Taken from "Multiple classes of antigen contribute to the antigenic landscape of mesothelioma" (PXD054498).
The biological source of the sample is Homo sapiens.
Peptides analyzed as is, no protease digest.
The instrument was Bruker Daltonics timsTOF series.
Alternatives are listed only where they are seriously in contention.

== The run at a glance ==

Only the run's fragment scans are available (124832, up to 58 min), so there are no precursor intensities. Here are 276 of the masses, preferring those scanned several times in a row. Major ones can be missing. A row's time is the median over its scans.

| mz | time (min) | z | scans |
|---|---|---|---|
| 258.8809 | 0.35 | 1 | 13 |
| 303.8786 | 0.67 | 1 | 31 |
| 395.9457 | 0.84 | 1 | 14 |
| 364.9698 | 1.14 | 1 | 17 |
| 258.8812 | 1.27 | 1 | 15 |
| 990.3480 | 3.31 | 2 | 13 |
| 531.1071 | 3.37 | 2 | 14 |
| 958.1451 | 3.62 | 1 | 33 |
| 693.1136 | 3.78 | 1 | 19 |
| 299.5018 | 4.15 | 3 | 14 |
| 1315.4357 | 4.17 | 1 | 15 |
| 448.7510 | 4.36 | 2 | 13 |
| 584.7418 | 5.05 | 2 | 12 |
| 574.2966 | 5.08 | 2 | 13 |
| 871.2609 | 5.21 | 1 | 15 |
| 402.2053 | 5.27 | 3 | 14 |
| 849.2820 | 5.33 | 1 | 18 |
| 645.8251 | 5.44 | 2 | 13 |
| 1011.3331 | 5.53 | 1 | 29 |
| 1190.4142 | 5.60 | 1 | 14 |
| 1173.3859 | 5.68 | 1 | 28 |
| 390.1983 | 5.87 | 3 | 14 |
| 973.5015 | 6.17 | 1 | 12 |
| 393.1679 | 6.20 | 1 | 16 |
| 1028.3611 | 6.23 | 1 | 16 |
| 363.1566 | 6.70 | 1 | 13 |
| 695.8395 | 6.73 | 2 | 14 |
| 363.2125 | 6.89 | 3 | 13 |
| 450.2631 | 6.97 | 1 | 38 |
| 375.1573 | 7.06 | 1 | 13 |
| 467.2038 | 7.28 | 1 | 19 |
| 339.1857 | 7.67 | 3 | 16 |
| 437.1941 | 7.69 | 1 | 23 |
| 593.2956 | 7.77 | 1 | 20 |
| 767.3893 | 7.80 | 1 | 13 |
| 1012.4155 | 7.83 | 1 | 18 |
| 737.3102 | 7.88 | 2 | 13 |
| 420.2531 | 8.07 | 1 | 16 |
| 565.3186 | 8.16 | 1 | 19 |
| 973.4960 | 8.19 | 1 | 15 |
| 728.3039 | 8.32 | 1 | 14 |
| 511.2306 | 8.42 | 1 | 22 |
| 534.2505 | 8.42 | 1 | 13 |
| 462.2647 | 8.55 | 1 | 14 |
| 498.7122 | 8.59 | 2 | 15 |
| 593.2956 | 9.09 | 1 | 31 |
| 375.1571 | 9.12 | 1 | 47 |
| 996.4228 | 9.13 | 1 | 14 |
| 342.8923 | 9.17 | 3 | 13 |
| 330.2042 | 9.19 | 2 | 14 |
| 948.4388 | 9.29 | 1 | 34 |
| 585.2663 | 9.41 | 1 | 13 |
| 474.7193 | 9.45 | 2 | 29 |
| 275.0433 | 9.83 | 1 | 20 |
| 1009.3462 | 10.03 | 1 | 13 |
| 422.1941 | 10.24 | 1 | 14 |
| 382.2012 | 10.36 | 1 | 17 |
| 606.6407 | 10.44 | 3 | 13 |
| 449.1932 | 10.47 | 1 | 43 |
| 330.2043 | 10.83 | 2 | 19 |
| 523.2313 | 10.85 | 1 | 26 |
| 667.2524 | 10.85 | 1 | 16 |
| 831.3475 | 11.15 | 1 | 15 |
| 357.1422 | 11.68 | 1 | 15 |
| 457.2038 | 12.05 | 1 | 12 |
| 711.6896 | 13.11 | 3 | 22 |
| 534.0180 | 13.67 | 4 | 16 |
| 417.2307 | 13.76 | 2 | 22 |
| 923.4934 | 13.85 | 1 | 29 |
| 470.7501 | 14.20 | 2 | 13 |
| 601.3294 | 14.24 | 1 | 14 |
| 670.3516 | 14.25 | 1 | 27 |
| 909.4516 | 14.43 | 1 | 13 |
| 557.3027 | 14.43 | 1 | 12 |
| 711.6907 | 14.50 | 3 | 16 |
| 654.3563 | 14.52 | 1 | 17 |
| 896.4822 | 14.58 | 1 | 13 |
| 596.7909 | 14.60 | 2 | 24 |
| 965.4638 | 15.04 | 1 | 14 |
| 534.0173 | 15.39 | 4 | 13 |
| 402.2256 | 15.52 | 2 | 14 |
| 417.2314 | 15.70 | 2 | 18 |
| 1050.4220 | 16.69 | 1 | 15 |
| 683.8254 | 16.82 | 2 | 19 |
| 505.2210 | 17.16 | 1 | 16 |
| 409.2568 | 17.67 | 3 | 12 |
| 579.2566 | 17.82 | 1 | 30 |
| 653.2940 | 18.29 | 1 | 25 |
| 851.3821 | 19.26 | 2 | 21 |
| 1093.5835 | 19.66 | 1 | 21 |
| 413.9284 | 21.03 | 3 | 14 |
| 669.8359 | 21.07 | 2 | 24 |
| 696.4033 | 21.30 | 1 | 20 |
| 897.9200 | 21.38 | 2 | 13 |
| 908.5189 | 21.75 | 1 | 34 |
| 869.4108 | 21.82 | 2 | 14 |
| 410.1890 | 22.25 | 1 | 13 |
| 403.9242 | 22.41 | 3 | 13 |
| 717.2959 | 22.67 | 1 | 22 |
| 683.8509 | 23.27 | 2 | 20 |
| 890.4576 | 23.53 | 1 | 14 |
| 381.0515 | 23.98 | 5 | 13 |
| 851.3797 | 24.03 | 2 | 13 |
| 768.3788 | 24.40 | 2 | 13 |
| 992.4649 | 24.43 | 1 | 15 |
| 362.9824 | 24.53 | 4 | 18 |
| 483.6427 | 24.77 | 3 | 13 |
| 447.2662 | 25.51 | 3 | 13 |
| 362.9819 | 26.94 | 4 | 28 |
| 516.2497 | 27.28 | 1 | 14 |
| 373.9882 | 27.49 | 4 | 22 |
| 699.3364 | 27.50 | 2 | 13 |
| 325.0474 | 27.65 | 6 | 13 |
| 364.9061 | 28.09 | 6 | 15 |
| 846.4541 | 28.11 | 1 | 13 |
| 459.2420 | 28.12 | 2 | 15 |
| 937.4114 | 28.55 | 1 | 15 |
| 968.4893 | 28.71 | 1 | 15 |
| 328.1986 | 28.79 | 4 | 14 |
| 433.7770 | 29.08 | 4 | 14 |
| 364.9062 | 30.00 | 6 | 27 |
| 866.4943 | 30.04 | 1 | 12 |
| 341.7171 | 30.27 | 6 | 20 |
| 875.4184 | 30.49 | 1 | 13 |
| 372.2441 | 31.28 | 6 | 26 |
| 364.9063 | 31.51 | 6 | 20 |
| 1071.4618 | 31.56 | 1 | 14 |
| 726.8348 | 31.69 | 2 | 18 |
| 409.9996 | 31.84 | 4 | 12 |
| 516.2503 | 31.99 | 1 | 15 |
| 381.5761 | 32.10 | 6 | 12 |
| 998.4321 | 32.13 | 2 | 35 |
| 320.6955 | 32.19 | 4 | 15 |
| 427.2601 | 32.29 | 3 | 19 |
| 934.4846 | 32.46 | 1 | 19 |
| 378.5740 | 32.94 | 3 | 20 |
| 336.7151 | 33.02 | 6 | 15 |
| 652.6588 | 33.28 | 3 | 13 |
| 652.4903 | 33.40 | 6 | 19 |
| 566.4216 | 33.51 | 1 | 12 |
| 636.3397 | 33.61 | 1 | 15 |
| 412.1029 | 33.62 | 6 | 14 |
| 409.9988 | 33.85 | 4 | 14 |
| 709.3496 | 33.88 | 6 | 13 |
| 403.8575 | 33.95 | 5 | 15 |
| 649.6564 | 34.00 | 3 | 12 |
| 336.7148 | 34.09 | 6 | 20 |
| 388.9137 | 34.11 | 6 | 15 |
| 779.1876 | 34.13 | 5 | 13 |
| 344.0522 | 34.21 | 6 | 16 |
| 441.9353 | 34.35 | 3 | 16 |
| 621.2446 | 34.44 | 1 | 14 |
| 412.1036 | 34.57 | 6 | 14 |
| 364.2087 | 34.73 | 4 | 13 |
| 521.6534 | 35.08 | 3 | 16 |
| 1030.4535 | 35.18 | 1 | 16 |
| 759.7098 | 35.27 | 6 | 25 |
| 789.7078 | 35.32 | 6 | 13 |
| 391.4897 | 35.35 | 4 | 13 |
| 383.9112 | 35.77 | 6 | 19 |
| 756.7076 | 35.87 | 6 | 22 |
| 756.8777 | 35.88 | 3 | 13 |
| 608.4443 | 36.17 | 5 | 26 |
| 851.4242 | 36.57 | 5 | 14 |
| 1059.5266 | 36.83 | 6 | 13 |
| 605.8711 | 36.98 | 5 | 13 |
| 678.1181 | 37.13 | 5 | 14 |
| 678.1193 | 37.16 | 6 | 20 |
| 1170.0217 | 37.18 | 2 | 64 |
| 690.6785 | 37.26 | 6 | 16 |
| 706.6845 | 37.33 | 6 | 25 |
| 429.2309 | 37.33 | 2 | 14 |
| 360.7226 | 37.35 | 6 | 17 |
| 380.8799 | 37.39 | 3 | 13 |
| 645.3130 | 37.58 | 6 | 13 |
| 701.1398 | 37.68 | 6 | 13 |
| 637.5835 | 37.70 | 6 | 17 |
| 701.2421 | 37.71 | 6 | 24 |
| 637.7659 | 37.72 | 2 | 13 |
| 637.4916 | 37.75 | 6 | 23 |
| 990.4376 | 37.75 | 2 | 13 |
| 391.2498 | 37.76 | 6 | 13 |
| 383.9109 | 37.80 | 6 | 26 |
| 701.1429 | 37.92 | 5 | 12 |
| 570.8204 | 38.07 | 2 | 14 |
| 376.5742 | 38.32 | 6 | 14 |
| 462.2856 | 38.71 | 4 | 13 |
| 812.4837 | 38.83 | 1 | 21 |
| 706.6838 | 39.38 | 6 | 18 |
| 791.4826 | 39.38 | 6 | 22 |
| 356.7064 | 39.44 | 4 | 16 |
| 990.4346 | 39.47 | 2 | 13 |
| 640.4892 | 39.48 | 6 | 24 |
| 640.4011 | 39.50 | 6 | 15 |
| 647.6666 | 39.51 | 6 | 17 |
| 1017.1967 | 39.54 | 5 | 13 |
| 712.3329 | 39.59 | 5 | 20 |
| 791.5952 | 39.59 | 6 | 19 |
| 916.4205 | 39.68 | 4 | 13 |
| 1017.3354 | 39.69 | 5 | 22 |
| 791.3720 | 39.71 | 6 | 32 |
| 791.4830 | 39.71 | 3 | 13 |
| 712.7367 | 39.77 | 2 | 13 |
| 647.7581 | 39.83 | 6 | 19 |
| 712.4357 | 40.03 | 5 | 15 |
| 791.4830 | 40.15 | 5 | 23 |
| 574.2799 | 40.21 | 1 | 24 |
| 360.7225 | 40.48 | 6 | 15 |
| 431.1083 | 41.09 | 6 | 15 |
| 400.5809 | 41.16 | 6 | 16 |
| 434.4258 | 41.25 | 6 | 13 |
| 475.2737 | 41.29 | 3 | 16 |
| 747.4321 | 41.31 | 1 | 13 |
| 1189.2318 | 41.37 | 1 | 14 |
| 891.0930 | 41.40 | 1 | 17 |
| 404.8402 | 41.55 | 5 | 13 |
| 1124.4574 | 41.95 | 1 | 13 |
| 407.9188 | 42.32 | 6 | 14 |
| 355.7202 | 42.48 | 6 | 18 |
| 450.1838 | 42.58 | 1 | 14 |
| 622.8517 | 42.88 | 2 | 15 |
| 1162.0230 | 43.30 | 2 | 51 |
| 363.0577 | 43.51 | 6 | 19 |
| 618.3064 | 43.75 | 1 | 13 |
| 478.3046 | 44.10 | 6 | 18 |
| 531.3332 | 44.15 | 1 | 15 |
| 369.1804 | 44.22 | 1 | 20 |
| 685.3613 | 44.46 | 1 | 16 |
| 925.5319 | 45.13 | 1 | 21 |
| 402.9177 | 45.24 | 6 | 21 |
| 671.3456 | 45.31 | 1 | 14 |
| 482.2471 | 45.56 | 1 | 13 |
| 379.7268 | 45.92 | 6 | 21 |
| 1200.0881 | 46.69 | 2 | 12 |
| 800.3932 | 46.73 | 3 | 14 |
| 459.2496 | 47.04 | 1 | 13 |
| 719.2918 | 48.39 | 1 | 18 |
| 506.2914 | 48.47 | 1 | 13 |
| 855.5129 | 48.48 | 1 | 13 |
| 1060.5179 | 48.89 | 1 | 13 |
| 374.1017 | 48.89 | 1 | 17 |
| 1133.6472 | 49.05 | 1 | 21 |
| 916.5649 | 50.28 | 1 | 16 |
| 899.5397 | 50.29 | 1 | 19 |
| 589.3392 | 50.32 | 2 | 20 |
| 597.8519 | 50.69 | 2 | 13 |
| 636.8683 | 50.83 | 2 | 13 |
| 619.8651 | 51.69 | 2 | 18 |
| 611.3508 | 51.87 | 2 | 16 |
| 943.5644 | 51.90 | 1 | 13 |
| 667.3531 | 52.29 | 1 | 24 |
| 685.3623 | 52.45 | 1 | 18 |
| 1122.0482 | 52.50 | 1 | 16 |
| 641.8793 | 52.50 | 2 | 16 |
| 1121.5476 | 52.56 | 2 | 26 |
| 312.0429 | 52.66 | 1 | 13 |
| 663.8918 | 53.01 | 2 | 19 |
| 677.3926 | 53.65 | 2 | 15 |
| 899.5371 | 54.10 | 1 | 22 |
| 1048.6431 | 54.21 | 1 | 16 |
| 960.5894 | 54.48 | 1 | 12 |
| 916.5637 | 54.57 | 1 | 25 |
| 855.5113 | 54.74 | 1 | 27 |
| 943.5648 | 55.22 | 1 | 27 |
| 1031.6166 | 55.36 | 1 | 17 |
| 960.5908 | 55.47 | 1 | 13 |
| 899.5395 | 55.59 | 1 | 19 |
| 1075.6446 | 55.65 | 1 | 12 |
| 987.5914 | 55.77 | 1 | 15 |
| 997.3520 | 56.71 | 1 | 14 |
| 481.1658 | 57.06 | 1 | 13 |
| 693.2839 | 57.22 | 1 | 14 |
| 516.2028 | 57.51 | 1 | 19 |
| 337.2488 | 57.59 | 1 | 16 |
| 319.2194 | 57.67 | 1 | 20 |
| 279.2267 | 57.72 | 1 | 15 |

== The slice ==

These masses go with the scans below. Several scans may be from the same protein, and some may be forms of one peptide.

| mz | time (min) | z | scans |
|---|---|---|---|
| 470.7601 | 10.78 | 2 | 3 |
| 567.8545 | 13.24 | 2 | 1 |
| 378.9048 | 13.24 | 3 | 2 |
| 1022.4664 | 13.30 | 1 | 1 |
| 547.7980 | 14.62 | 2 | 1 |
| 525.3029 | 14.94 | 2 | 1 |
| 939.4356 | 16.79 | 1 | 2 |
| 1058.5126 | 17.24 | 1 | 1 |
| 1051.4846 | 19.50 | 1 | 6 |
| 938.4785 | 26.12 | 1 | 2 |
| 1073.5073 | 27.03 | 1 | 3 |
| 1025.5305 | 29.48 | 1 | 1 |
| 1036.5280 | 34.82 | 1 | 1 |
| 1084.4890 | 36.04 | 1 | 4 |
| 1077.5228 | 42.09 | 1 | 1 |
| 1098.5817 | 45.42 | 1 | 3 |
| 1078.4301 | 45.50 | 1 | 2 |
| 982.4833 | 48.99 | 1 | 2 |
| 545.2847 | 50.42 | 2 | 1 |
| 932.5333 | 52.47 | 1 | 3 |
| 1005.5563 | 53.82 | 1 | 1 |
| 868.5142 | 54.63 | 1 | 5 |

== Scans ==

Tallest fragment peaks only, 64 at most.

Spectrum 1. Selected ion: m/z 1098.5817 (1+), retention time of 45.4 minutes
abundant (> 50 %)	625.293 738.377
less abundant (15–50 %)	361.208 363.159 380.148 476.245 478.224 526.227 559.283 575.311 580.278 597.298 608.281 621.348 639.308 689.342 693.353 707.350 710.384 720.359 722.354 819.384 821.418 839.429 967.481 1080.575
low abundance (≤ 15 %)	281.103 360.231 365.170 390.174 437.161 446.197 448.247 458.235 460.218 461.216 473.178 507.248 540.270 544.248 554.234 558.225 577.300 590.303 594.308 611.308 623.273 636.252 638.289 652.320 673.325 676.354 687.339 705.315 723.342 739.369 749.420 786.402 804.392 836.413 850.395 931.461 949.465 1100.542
Sequence: VYSQFITQL (confident)
Protein: DNA repair protein RAD50 (RAD50, Q92878)
Fragment ions: {"361.208": "y3 +TQL", "621.348": "y5 +FI", "749.420": "y6 +Q", "478.224": "b4", "625.293": "b5 +F", "738.377": "b6 +I", "839.429": "b7 +T", "967.481": "b8 +Q", "460.218": "b4-H2O", "461.216": "b4-NH3", "608.281": "b5-NH3", "720.359": "b6-H2O", "821.418": "b7-H2O", "949.465": "b8-H2O", "597.298": "a5", "710.384": "a6", "1080.575": "precursor-H2O", "363.159": "internal SQF", "476.245": "internal SQFI", "526.227": "internal YSQF", "739.369": "b6 isotope"}

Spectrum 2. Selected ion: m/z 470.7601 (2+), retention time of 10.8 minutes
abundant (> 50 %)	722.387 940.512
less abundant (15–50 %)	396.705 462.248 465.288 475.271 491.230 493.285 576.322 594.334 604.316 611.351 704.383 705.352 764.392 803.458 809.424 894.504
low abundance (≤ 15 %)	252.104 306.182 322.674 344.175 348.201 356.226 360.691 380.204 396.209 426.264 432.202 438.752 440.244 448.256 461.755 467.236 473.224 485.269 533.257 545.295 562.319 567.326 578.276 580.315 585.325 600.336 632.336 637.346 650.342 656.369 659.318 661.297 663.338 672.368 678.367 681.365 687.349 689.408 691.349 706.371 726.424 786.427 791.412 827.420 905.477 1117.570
Sequence: HNKITQSL (confident)
Protein: Cytoplasmic FMR1-interacting protein 1 (CYFIP1, Q7L576)
Fragment ions: {"689.408": "y6", "803.458": "y7 +N", "252.104": "b2 +HN", "380.204": "b3 +K", "493.285": "b4 +I", "594.334": "b5 +T", "722.387": "b6 +Q", "809.424": "b7 +S", "672.368": "y6-NH3", "786.427": "y7-NH3", "475.271": "b4-H2O", "576.322": "b5-H2O", "704.383": "b6-H2O", "705.352": "b6-NH3", "791.412": "b7-H2O", "396.209": "b7-H2O 2+", "396.705": "b7-NH3 2+", "465.288": "a4", "461.755": "precursor-H2O 2+", "462.248": "precursor-NH3 2+", "940.512": "precursor", "356.226": "internal NKI"}

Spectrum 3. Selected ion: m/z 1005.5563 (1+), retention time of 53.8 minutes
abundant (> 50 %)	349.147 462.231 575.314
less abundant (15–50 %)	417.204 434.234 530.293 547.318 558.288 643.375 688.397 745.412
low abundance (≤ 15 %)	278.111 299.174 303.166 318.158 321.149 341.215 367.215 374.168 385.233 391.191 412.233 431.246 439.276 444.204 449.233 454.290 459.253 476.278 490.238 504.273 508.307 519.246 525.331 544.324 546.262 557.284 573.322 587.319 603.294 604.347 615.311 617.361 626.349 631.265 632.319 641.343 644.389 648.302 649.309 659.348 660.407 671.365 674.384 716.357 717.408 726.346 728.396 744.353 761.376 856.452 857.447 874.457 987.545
Sequence: AYNILIGEL (confident)
Protein: Gametogenetin-binding protein 2 (GGNBP2, Q9H3C7)
Fragment ions: {"318.158": "y3 +GEL", "431.246": "y4 +I", "544.324": "y5 +L", "349.147": "b3 +AYN", "462.231": "b4 +I", "575.314": "b5 +L", "688.397": "b6 +I", "745.412": "b7 +G", "874.457": "b8 +E", "558.288": "b5-NH3", "671.365": "b6-NH3", "728.396": "b7-NH3", "856.452": "b8-H2O", "321.149": "a3", "434.234": "a4", "547.318": "a5", "660.407": "a6", "987.545": "precursor-H2O", "278.111": "internal YN", "341.215": "internal NIL", "391.191": "internal YNI", "504.273": "internal YNIL"}

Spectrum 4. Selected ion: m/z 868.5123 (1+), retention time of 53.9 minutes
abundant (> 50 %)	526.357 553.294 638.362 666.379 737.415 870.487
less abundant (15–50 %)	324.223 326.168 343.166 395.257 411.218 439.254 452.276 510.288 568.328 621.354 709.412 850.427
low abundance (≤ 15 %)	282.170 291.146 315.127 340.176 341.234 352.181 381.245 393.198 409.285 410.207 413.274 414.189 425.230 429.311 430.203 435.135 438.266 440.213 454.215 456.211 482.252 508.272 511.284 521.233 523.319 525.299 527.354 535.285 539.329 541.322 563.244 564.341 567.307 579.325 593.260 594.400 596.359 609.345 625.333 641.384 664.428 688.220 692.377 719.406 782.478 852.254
Sequence: GAVDPLLAL (confident)
Protein: Importin subunit alpha-1 (KPNA2, P52292)
Fragment ions: {"429.311": "y4", "526.357": "y5 +P", "641.384": "y6 +D", "440.213": "b5", "553.294": "b6 +L", "666.379": "b7 +L", "737.415": "b8 +A", "535.285": "b6-H2O", "719.406": "b8-H2O", "525.299": "a6", "709.412": "a8", "324.223": "internal PLL", "326.168": "internal DPL", "395.257": "internal PLLA", "439.254": "internal DPLL", "527.354": "y5 isotope"}

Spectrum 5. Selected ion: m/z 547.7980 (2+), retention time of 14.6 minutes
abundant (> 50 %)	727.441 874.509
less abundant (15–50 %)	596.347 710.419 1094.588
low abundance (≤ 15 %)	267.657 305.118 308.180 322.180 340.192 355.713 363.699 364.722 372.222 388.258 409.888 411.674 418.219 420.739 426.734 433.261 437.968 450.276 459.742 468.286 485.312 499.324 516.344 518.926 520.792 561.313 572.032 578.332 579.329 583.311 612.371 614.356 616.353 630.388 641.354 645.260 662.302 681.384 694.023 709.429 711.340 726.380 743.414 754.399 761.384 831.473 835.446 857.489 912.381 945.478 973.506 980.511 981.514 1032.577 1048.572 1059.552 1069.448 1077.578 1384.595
Sequence: GYFPNKKQL (confident)
Protein: DNA repair protein RAD50 (RAD50, Q92878)
Fragment ions: {"388.258": "y3 +KQL", "516.344": "y4 +K", "630.388": "y5 +N", "727.441": "y6 +P", "874.509": "y7 +F", "835.446": "b7", "418.219": "b7 2+", "499.324": "y4-NH3", "710.419": "y6-NH3", "355.713": "y6-NH3 2+", "857.489": "y7-NH3", "945.478": "b8-H2O", "1094.588": "precursor", "340.192": "internal PNK", "468.286": "internal PNKK", "596.347": "internal PNKKQ"}

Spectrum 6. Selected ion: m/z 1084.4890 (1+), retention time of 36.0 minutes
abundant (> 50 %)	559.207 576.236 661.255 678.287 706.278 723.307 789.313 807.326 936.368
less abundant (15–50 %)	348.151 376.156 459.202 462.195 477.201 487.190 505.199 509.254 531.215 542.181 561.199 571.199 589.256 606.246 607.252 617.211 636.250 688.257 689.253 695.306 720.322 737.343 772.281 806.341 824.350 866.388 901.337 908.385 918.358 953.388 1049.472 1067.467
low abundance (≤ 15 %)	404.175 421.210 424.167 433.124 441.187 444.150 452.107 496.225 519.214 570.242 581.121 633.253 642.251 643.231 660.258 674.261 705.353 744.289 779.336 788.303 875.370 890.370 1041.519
Sequence: FAENNFTEL (confident)
Protein: Transcription factor PU.1 (SPI1, P17947)
Fragment ions: {"509.254": "y4", "737.343": "y6 +NN", "866.388": "y7 +E", "348.151": "b3 +FAE", "462.195": "b4 +N", "576.236": "b5 +N", "723.307": "b6 +F", "824.350": "b7 +T", "953.388": "b8 +E", "720.322": "y6-NH3", "559.207": "b5-NH3", "706.278": "b6-NH3", "806.341": "b7-H2O", "807.326": "b7-NH3", "936.368": "b8-NH3", "695.306": "a6", "1067.467": "precursor-NH3", "376.156": "internal NNF", "477.201": "internal NNFT", "505.199": "internal ENNF"}

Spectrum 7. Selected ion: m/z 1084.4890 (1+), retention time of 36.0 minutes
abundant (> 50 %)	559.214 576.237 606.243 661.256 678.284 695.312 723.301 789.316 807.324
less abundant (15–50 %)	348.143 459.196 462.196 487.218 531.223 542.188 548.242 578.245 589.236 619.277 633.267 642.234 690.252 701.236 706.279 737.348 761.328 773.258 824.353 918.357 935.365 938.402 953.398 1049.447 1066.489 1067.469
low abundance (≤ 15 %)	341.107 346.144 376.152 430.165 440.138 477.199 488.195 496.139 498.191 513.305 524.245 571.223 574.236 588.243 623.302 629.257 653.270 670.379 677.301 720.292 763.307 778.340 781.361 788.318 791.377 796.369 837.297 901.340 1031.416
Same precursor as scan 6 and at about the same time. Shared peaks include that scan's b4, b5, b6, b7, b8 and y6.
Sequence: FAENNFTEL (confident)
Protein: Transcription factor PU.1 (SPI1, P17947)
Fragment ions: {"623.302": "y5", "737.348": "y6 +N", "462.196": "b4", "576.237": "b5 +N", "723.301": "b6 +F", "824.353": "b7 +T", "953.398": "b8 +E", "559.214": "b5-NH3", "706.279": "b6-NH3", "807.324": "b7-NH3", "548.242": "a5", "695.312": "a6", "796.369": "a7", "1066.489": "precursor-H2O", "1067.469": "precursor-NH3"}

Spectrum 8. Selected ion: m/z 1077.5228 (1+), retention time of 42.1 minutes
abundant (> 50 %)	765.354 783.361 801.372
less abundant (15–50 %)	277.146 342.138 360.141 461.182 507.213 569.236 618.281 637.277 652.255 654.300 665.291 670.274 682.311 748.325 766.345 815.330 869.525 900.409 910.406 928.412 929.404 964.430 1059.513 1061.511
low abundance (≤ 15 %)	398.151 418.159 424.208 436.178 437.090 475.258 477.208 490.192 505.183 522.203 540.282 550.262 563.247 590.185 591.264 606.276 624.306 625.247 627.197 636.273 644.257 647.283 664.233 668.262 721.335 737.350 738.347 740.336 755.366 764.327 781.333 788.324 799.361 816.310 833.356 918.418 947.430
Sequence: IYFSGNTYL (confident)
Protein: Ceruloplasmin (CP, P00450)
Fragment ions: {"654.300": "y6", "801.372": "y7 +F", "964.430": "y8 +Y", "277.146": "b2 +IY", "424.208": "b3 +F", "682.311": "b6 +SGN", "783.361": "b7 +T", "636.273": "y6-H2O", "637.277": "y6-NH3", "947.430": "y8-NH3", "550.262": "b5-H2O", "665.291": "b6-NH3", "765.354": "b7-H2O", "766.345": "b7-NH3", "928.412": "b8-H2O", "929.404": "b8-NH3", "755.366": "a7", "1059.513": "precursor-H2O", "360.141": "internal SGNT", "436.178": "internal GNTY"}

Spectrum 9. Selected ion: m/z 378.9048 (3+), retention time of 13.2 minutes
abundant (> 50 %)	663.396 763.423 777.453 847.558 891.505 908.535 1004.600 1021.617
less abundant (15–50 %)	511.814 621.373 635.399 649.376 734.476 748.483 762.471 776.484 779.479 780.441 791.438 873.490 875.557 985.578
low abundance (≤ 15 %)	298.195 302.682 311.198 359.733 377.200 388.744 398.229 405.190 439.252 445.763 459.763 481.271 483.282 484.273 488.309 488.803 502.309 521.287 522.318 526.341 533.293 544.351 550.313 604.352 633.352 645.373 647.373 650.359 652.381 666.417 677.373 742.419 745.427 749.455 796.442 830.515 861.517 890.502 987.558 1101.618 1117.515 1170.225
Sequence: LLKQRHVQL (confident)
Protein: Cytoplasmic FMR1-interacting protein 1 (CYFIP1, Q7L576) (or a close relative)
Fragment ions: {"652.381": "y5", "780.441": "y6 +Q", "908.535": "y7 +K", "1021.617": "y8 +L", "776.484": "b6", "388.744": "b6 2+", "875.557": "b7 +V", "502.309": "b8 2+ +Q", "763.423": "y6-NH3", "891.505": "y7-NH3", "1004.600": "y8-NH3", "748.483": "a6", "847.558": "a7", "521.287": "internal QRHV", "526.341": "internal LKQR", "550.313": "internal KQRH"}

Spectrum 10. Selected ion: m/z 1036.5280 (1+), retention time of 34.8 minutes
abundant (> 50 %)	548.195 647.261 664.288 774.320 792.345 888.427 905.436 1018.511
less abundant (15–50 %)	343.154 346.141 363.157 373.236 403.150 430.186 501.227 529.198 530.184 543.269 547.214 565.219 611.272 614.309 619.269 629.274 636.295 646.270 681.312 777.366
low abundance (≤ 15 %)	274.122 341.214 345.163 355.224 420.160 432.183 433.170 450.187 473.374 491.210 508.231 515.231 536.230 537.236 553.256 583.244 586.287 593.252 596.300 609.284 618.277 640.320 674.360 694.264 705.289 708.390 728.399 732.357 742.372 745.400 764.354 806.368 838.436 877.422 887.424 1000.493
Sequence: QYASDVQLI (confident)
Protein: Ras association domain-containing protein 8 (RASSF8, Q8NHQ8)
Fragment ions: {"373.236": "y3 +QLI", "674.360": "y6 +SDV", "745.400": "y7 +A", "363.157": "b3 +QYA", "450.187": "b4 +S", "565.219": "b5 +D", "664.288": "b6 +V", "792.345": "b7 +Q", "905.436": "b8 +L", "355.224": "y3-H2O", "728.399": "y7-NH3", "432.183": "b4-H2O", "433.170": "b4-NH3", "547.214": "b5-H2O", "548.195": "b5-NH3", "646.270": "b6-H2O", "647.261": "b6-NH3", "774.320": "b7-H2O", "887.424": "b8-H2O", "888.427": "b8-NH3", "636.295": "a6", "764.354": "a7", "877.422": "a8", "1018.511": "precursor-H2O", "341.214": "internal VQL", "343.154": "internal DVQ", "430.186": "internal SDVQ"}

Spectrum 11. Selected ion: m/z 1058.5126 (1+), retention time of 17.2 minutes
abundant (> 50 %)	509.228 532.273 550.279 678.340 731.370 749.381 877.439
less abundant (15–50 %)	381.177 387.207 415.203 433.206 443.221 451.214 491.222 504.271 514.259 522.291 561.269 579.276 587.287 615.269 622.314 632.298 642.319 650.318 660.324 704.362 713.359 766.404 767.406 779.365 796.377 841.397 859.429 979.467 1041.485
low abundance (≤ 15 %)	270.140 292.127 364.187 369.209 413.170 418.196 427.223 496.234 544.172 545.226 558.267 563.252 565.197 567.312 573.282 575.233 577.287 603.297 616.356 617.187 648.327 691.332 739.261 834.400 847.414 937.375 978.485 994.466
Sequence: VYTSVQAQY (confident)
Protein: Uncharacterized protein FLJ45252 (Q6ZSR9)
Fragment ions: {"381.177": "y3 +AQY", "509.228": "y4 +Q", "796.377": "y7 +TSV", "364.187": "b3 +VYT", "451.214": "b4 +S", "550.279": "b5 +V", "678.340": "b6 +Q", "749.381": "b7 +A", "877.439": "b8 +Q", "292.127": "y2-H2O", "491.222": "y4-H2O", "779.365": "y7-NH3", "433.206": "b4-H2O", "532.273": "b5-H2O", "660.324": "b6-H2O", "731.370": "b7-H2O", "859.429": "b8-H2O", "522.291": "a5", "1041.485": "precursor-NH3", "427.223": "internal VQAQ"}

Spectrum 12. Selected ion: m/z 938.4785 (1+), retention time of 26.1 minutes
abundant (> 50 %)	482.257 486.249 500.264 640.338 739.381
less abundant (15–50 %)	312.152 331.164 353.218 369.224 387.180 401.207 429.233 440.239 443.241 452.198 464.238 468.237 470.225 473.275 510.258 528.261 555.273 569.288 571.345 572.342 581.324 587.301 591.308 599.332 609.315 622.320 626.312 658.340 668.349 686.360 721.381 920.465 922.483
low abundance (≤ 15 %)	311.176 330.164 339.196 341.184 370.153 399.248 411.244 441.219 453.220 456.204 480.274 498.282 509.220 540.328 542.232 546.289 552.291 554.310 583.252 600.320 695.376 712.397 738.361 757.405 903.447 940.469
Sequence: VTEVGLSAY (confident)
Protein: Zinc finger protein 106 (ZNF106, Q9H2Y7)
Fragment ions: {"453.220": "y4", "510.258": "y5 +G", "609.315": "y6 +V", "738.361": "y7 +E", "330.164": "b3 +VTE", "429.233": "b4 +V", "486.249": "b5 +G", "599.332": "b6 +L", "686.360": "b7 +S", "757.405": "b8 +A", "591.308": "y6-H2O", "468.237": "b5-H2O", "581.324": "b6-H2O", "668.349": "b7-H2O", "739.381": "b8-H2O", "571.345": "a6", "920.465": "precursor-H2O", "387.180": "internal TEVG"}

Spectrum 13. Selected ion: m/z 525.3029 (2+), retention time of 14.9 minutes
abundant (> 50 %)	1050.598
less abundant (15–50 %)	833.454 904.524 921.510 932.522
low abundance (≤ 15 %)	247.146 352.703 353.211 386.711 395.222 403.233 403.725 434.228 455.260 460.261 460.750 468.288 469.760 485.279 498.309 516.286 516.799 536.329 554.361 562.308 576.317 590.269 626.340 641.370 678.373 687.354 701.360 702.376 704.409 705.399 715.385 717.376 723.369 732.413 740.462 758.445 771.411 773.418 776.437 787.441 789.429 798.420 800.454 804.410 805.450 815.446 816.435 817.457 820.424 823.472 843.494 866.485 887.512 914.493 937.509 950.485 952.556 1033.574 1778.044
Sequence: KYNRGLTVV (confident)
Protein: Farnesyl pyrophosphate synthase (FDPS, P14324)
Fragment ions: {"758.445": "y7", "921.510": "y8 +Y", "562.308": "b4", "732.413": "b6 +GL", "833.454": "b7 +T", "932.522": "b8 +V", "715.385": "b6-NH3", "815.446": "b7-H2O", "816.435": "b7-NH3", "704.409": "a6", "904.524": "a8", "516.799": "precursor-NH3 2+"}

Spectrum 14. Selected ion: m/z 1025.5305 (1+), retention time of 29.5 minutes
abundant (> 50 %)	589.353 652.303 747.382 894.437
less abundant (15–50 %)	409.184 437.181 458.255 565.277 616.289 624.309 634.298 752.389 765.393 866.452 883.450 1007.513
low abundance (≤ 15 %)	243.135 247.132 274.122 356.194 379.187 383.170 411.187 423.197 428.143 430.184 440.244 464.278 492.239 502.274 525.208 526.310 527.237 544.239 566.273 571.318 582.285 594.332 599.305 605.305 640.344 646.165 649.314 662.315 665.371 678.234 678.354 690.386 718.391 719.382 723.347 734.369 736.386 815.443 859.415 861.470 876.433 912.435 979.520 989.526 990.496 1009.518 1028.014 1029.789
Sequence: AAMYKSLEL (confident)
Protein: Cytoplasmic FMR1-interacting protein 1 (CYFIP1, Q7L576)
Fragment ions: {"589.353": "y5", "883.450": "y7 +MY", "274.122": "b3 +AAM", "437.181": "b4 +Y", "565.277": "b5 +K", "652.303": "b6 +S", "765.393": "b7 +L", "894.437": "b8 +E", "243.135": "y2-H2O", "634.298": "b6-H2O", "747.382": "b7-H2O", "876.433": "b8-H2O", "409.184": "a4", "624.309": "a6", "1007.513": "precursor-H2O", "423.197": "internal MYK", "458.255": "internal KSLE", "566.273": "b5 isotope"}

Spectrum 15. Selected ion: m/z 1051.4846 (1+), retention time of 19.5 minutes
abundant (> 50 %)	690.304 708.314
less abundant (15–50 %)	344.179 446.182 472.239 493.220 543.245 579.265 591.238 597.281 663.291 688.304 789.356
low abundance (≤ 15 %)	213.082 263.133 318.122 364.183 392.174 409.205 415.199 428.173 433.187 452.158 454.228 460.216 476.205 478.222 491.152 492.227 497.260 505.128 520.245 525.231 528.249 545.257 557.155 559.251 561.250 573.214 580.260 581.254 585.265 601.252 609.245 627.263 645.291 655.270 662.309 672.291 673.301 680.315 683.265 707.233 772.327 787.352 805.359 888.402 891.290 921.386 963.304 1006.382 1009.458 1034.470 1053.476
Sequence: YVTESQPDL (confident)
Protein: Translation initiation factor eIF2B subunit alpha (EIF2B1, Q14232)
Fragment ions: {"344.179": "y3 +PDL", "472.239": "y4 +Q", "559.251": "y5 +S", "688.304": "y6 +E", "789.356": "y7 +T", "888.402": "y8 +V", "263.133": "b2 +YV", "364.183": "b3 +T", "493.220": "b4 +E", "580.260": "b5 +S", "708.314": "b6 +Q", "805.359": "b7 +P", "454.228": "y4-H2O", "772.327": "y7-NH3", "690.304": "b6-H2O", "787.352": "b7-H2O", "680.315": "a6", "1034.470": "precursor-NH3", "213.082": "internal PD", "318.122": "internal TES", "428.173": "internal SQPD", "446.182": "internal TESQ", "581.254": "b5 isotope"}

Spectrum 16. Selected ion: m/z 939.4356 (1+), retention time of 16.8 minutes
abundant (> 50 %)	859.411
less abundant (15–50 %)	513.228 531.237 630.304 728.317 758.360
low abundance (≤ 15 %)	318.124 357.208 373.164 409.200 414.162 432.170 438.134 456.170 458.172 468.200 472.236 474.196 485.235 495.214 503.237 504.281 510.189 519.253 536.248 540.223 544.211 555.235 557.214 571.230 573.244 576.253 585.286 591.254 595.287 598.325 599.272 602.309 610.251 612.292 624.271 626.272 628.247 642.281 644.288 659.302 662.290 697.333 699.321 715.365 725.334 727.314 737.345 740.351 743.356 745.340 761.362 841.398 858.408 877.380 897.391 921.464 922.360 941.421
Sequence: GTDTGVVQY (confident)
Protein: WD repeat-containing protein 19 (WDR19, Q8NEZ3)
Fragment ions: {"409.200": "y3 +VQY", "432.170": "b5", "531.237": "b6 +V", "630.304": "b7 +V", "758.360": "b8 +Q", "414.162": "b5-H2O", "513.228": "b6-H2O", "612.292": "b7-H2O", "740.351": "b8-H2O", "503.237": "a6", "602.309": "a7", "318.124": "internal TDT", "357.208": "internal TGVV", "373.164": "internal DTGV"}

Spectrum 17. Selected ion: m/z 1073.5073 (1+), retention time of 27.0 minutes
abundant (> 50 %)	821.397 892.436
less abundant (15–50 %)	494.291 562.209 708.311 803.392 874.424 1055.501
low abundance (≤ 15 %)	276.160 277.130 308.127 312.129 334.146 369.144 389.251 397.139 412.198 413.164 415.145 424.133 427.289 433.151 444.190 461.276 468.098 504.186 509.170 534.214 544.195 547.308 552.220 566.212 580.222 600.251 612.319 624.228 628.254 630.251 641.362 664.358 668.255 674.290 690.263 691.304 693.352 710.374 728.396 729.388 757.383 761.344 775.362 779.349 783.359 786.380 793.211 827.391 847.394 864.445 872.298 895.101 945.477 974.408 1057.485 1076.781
Sequence: ETDSFKLAY (confident)
Protein: Synergin gamma (SYNRG, Q9UMZ2)
Fragment ions: {"494.291": "y4", "641.362": "y5 +F", "728.396": "y6 +S", "433.151": "b4", "580.222": "b5 +F", "708.311": "b6 +K", "821.397": "b7 +L", "892.436": "b8 +A", "710.374": "y6-H2O", "415.145": "b4-H2O", "562.209": "b5-H2O", "691.304": "b6-NH3", "803.392": "b7-H2O", "874.424": "b8-H2O", "552.220": "a5", "864.445": "a8", "1055.501": "precursor-H2O", "389.251": "internal FKL", "729.388": "y6 isotope"}

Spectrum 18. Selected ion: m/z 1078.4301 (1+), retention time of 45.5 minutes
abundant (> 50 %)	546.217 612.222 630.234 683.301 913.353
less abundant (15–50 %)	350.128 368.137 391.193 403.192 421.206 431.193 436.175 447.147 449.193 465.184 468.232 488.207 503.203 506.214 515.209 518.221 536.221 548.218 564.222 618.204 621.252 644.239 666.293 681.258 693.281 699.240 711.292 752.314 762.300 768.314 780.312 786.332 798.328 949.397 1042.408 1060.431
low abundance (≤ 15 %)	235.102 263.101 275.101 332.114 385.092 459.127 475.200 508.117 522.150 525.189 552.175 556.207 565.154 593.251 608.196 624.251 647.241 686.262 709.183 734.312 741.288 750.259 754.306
Sequence: EYGVDFSDF (confident)
Protein: DIS3-like exonuclease 2 (DIS3L2, Q8IYB7)
Fragment ions: {"368.137": "y3 +SDF", "515.209": "y4 +F", "630.234": "y5 +D", "786.332": "y7 +GV", "949.397": "y8 +Y", "350.128": "b3 +EYG", "449.193": "b4 +V", "564.222": "b5 +D", "711.292": "b6 +F", "798.328": "b7 +S", "913.353": "b8 +D", "263.101": "y2-H2O", "612.222": "y5-H2O", "768.314": "y7-H2O", "431.193": "b4-H2O", "546.217": "b5-H2O", "693.281": "b6-H2O", "780.312": "b7-H2O", "421.206": "a4", "683.301": "a6", "1060.431": "precursor-H2O", "235.102": "internal FS"}

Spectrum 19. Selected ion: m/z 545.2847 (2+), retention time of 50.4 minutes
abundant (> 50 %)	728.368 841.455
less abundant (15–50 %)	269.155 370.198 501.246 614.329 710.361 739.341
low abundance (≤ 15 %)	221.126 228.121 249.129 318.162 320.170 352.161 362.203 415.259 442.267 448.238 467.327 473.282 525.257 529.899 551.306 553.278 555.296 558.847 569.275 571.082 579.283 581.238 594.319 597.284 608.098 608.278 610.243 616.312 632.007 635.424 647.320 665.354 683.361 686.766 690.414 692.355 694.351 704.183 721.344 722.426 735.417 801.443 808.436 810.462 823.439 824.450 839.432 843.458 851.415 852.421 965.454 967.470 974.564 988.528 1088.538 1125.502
Sequence: TFINLMTHI (confident)
Protein: V-type proton ATPase subunit H (ATP6V1H, Q9UI12)
Fragment ions: {"269.155": "y2 +HI", "370.198": "y3 +T", "501.246": "y4 +M", "614.329": "y5 +L", "728.368": "y6 +N", "841.455": "y7 +I", "988.528": "y8 +F", "249.129": "b2 +TF", "362.203": "b3 +I", "710.361": "y6-H2O", "823.439": "y7-H2O", "824.450": "y7-NH3", "221.126": "a2"}

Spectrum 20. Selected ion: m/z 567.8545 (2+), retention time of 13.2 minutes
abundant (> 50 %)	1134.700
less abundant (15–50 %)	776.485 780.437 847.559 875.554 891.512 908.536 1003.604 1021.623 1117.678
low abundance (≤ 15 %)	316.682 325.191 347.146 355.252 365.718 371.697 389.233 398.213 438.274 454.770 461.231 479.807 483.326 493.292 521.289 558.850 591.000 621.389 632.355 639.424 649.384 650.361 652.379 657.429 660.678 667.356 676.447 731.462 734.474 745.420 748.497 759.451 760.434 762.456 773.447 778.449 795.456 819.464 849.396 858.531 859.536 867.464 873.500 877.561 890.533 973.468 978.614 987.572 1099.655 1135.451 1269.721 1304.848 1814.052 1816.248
The same neutral mass as scan 9, in a different charge state and at about the same time. The peaks in common include scan 9's b6, b7, y5, y6, y7 and y8.
Sequence: LLKQRHVQL (confident)
Protein: Cytoplasmic FMR1-interacting protein 1 (CYFIP1, Q7L576) (or a close relative)
Fragment ions: {"652.379": "y5", "780.437": "y6 +Q", "908.536": "y7 +K", "454.770": "y7 2+", "1021.623": "y8 +L", "483.326": "b4", "639.424": "b5 +R", "776.485": "b6 +H", "875.554": "b7 +V", "438.274": "b7 2+", "1003.604": "b8 +Q", "891.512": "y7-NH3", "759.451": "b6-NH3", "858.531": "b7-NH3", "493.292": "b8-H2O 2+", "748.497": "a6", "847.559": "a7", "558.850": "precursor-H2O 2+", "1134.700": "precursor", "521.289": "internal QRHV"}

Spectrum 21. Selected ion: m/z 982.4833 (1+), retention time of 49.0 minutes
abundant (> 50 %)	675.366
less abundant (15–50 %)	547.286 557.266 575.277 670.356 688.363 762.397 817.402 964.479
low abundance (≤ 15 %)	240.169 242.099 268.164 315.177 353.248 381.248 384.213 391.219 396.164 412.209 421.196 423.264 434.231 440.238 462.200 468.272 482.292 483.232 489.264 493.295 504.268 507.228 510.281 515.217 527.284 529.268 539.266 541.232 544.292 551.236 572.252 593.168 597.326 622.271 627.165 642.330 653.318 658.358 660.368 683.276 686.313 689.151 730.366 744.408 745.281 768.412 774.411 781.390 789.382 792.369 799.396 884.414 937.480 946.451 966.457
Sequence: YGSPGILEF (confident)
Protein: Cytoplasmic FMR1-interacting protein 1 (CYFIP1, Q7L576) (or a close relative)
Fragment ions: {"675.366": "y6", "762.397": "y7 +S", "575.277": "b6", "688.363": "b7 +L", "817.402": "b8 +E", "557.266": "b6-H2O", "670.356": "b7-H2O", "799.396": "b8-H2O", "547.286": "a6", "660.368": "a7", "964.479": "precursor-H2O", "268.164": "internal PGI", "381.248": "internal PGIL", "510.281": "internal PGILE"}

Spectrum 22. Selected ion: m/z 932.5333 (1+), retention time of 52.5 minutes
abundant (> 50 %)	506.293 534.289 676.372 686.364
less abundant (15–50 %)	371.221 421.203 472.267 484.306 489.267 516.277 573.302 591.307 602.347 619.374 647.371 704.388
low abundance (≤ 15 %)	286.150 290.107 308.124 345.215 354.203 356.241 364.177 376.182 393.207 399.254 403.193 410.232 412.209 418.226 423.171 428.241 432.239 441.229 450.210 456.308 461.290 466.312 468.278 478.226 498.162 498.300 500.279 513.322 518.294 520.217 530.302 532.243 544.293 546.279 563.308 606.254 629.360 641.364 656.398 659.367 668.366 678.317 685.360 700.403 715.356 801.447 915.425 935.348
Sequence: LYSGLIGPL (probable) / SVFSLGLPL (unlikely)
The evidence is split between these peptides.
Protein: Ceruloplasmin (CP, P00450)
Fragment ions for the leading candidate: {"399.254": "y4", "656.398": "y7 +SGL", "364.177": "b3 +LYS", "421.203": "b4 +G", "534.289": "b5 +L", "647.371": "b6 +I", "704.388": "b7 +G", "801.447": "b8 +P", "403.193": "b4-H2O", "516.277": "b5-H2O", "629.360": "b6-H2O", "686.364": "b7-H2O", "393.207": "a4", "506.293": "a5", "619.374": "a6", "290.107": "internal YSG-H2O", "308.124": "internal YSG", "371.221": "internal SGLI"}

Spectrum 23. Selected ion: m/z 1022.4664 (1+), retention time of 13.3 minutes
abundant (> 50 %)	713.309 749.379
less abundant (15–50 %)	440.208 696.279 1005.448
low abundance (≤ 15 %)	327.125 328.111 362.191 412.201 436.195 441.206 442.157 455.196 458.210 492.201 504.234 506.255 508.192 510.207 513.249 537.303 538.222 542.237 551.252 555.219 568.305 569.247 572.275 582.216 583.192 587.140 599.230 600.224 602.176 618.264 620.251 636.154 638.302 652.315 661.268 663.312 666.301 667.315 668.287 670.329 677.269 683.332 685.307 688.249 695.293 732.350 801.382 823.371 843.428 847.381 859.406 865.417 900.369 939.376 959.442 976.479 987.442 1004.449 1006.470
Sequence: SADPDNLKY (confident)
Protein: Serine/threonine-protein kinase SMG1 (SMG1, Q96Q15)
Fragment ions: {"537.303": "y4", "749.379": "y6 +PD", "600.224": "b6", "713.309": "b7 +L", "732.350": "y6-NH3", "847.381": "y7-NH3", "582.216": "b6-H2O", "583.192": "b6-NH3", "695.293": "b7-H2O", "696.279": "b7-NH3", "685.307": "a7", "1005.448": "precursor-NH3", "327.125": "internal PDN", "328.111": "internal DPD", "440.208": "internal PDNL", "442.157": "internal DPDN", "568.305": "internal PDNLK", "441.206": "internal PDNL isotope"}

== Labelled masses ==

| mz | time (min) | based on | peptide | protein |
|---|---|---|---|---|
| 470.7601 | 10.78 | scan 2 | HNKITQSL | CYFIP1 |
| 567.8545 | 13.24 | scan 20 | LLKQRHVQL | CYFIP1 (or a close relative) |
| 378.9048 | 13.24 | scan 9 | LLKQRHVQL | CYFIP1 (or a close relative) |
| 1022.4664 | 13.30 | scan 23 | SADPDNLKY | SMG1 |
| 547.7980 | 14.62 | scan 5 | GYFPNKKQL | RAD50 |
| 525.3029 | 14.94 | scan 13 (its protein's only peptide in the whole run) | KYNRGLTVV | FDPS (rests on one peptide) |
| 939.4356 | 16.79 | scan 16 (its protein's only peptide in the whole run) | GTDTGVVQY | WDR19 (rests on one peptide) |
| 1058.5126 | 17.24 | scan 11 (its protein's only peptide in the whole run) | VYTSVQAQY | Uncharacterized protein FLJ45252 (Q6ZSR9) (rests on one peptide) |
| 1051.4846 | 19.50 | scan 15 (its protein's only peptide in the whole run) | YVTESQPDL | EIF2B1 (rests on one peptide) |
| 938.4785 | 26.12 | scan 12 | VTEVGLSAY | ZNF106 |
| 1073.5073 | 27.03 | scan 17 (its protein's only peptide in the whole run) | ETDSFKLAY | SYNRG (rests on one peptide) |
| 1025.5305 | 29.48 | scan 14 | AAMYKSLEL | CYFIP1 |
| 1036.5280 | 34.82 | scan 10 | QYASDVQLI | RASSF8 |
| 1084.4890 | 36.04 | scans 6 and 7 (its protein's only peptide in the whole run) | FAENNFTEL | SPI1 (rests on one peptide) |
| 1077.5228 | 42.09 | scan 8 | IYFSGNTYL | CP |
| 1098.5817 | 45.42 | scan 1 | VYSQFITQL | RAD50 |
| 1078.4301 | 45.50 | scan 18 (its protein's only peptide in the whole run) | EYGVDFSDF | DIS3L2 (rests on one peptide) |
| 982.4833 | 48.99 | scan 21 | YGSPGILEF | CYFIP1 (or a close relative) |
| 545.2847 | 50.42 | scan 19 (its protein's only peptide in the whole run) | TFINLMTHI | ATP6V1H (rests on one peptide) |
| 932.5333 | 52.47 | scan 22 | LYSGLIGPL | CP |
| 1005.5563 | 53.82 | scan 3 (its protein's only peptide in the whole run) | AYNILIGEL | GGNBP2 (rests on one peptide) |
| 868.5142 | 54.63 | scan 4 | GAVDPLLAL | KPNA2 |

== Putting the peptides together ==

- Scans 1 and 5: 2 peptides of DNA repair protein RAD50 (RAD50, Q92878). These scans cover residues 568-576 and 665-673 of its 1312 residues.
- Scans 2, 9, 14, 20 and 21: 4 peptides of Cytoplasmic FMR1-interacting protein 1 (CYFIP1, Q7L576). These scans cover residues 217-224, 749-757, 774-782 and 967-975 of its 1253 residues. 2 of the peptides could also come from a close relative.
- Scans 8 and 22: 2 peptides of Ceruloplasmin (CP, P00450). These scans cover residues 658-666 and 889-897 of its 1065 residues.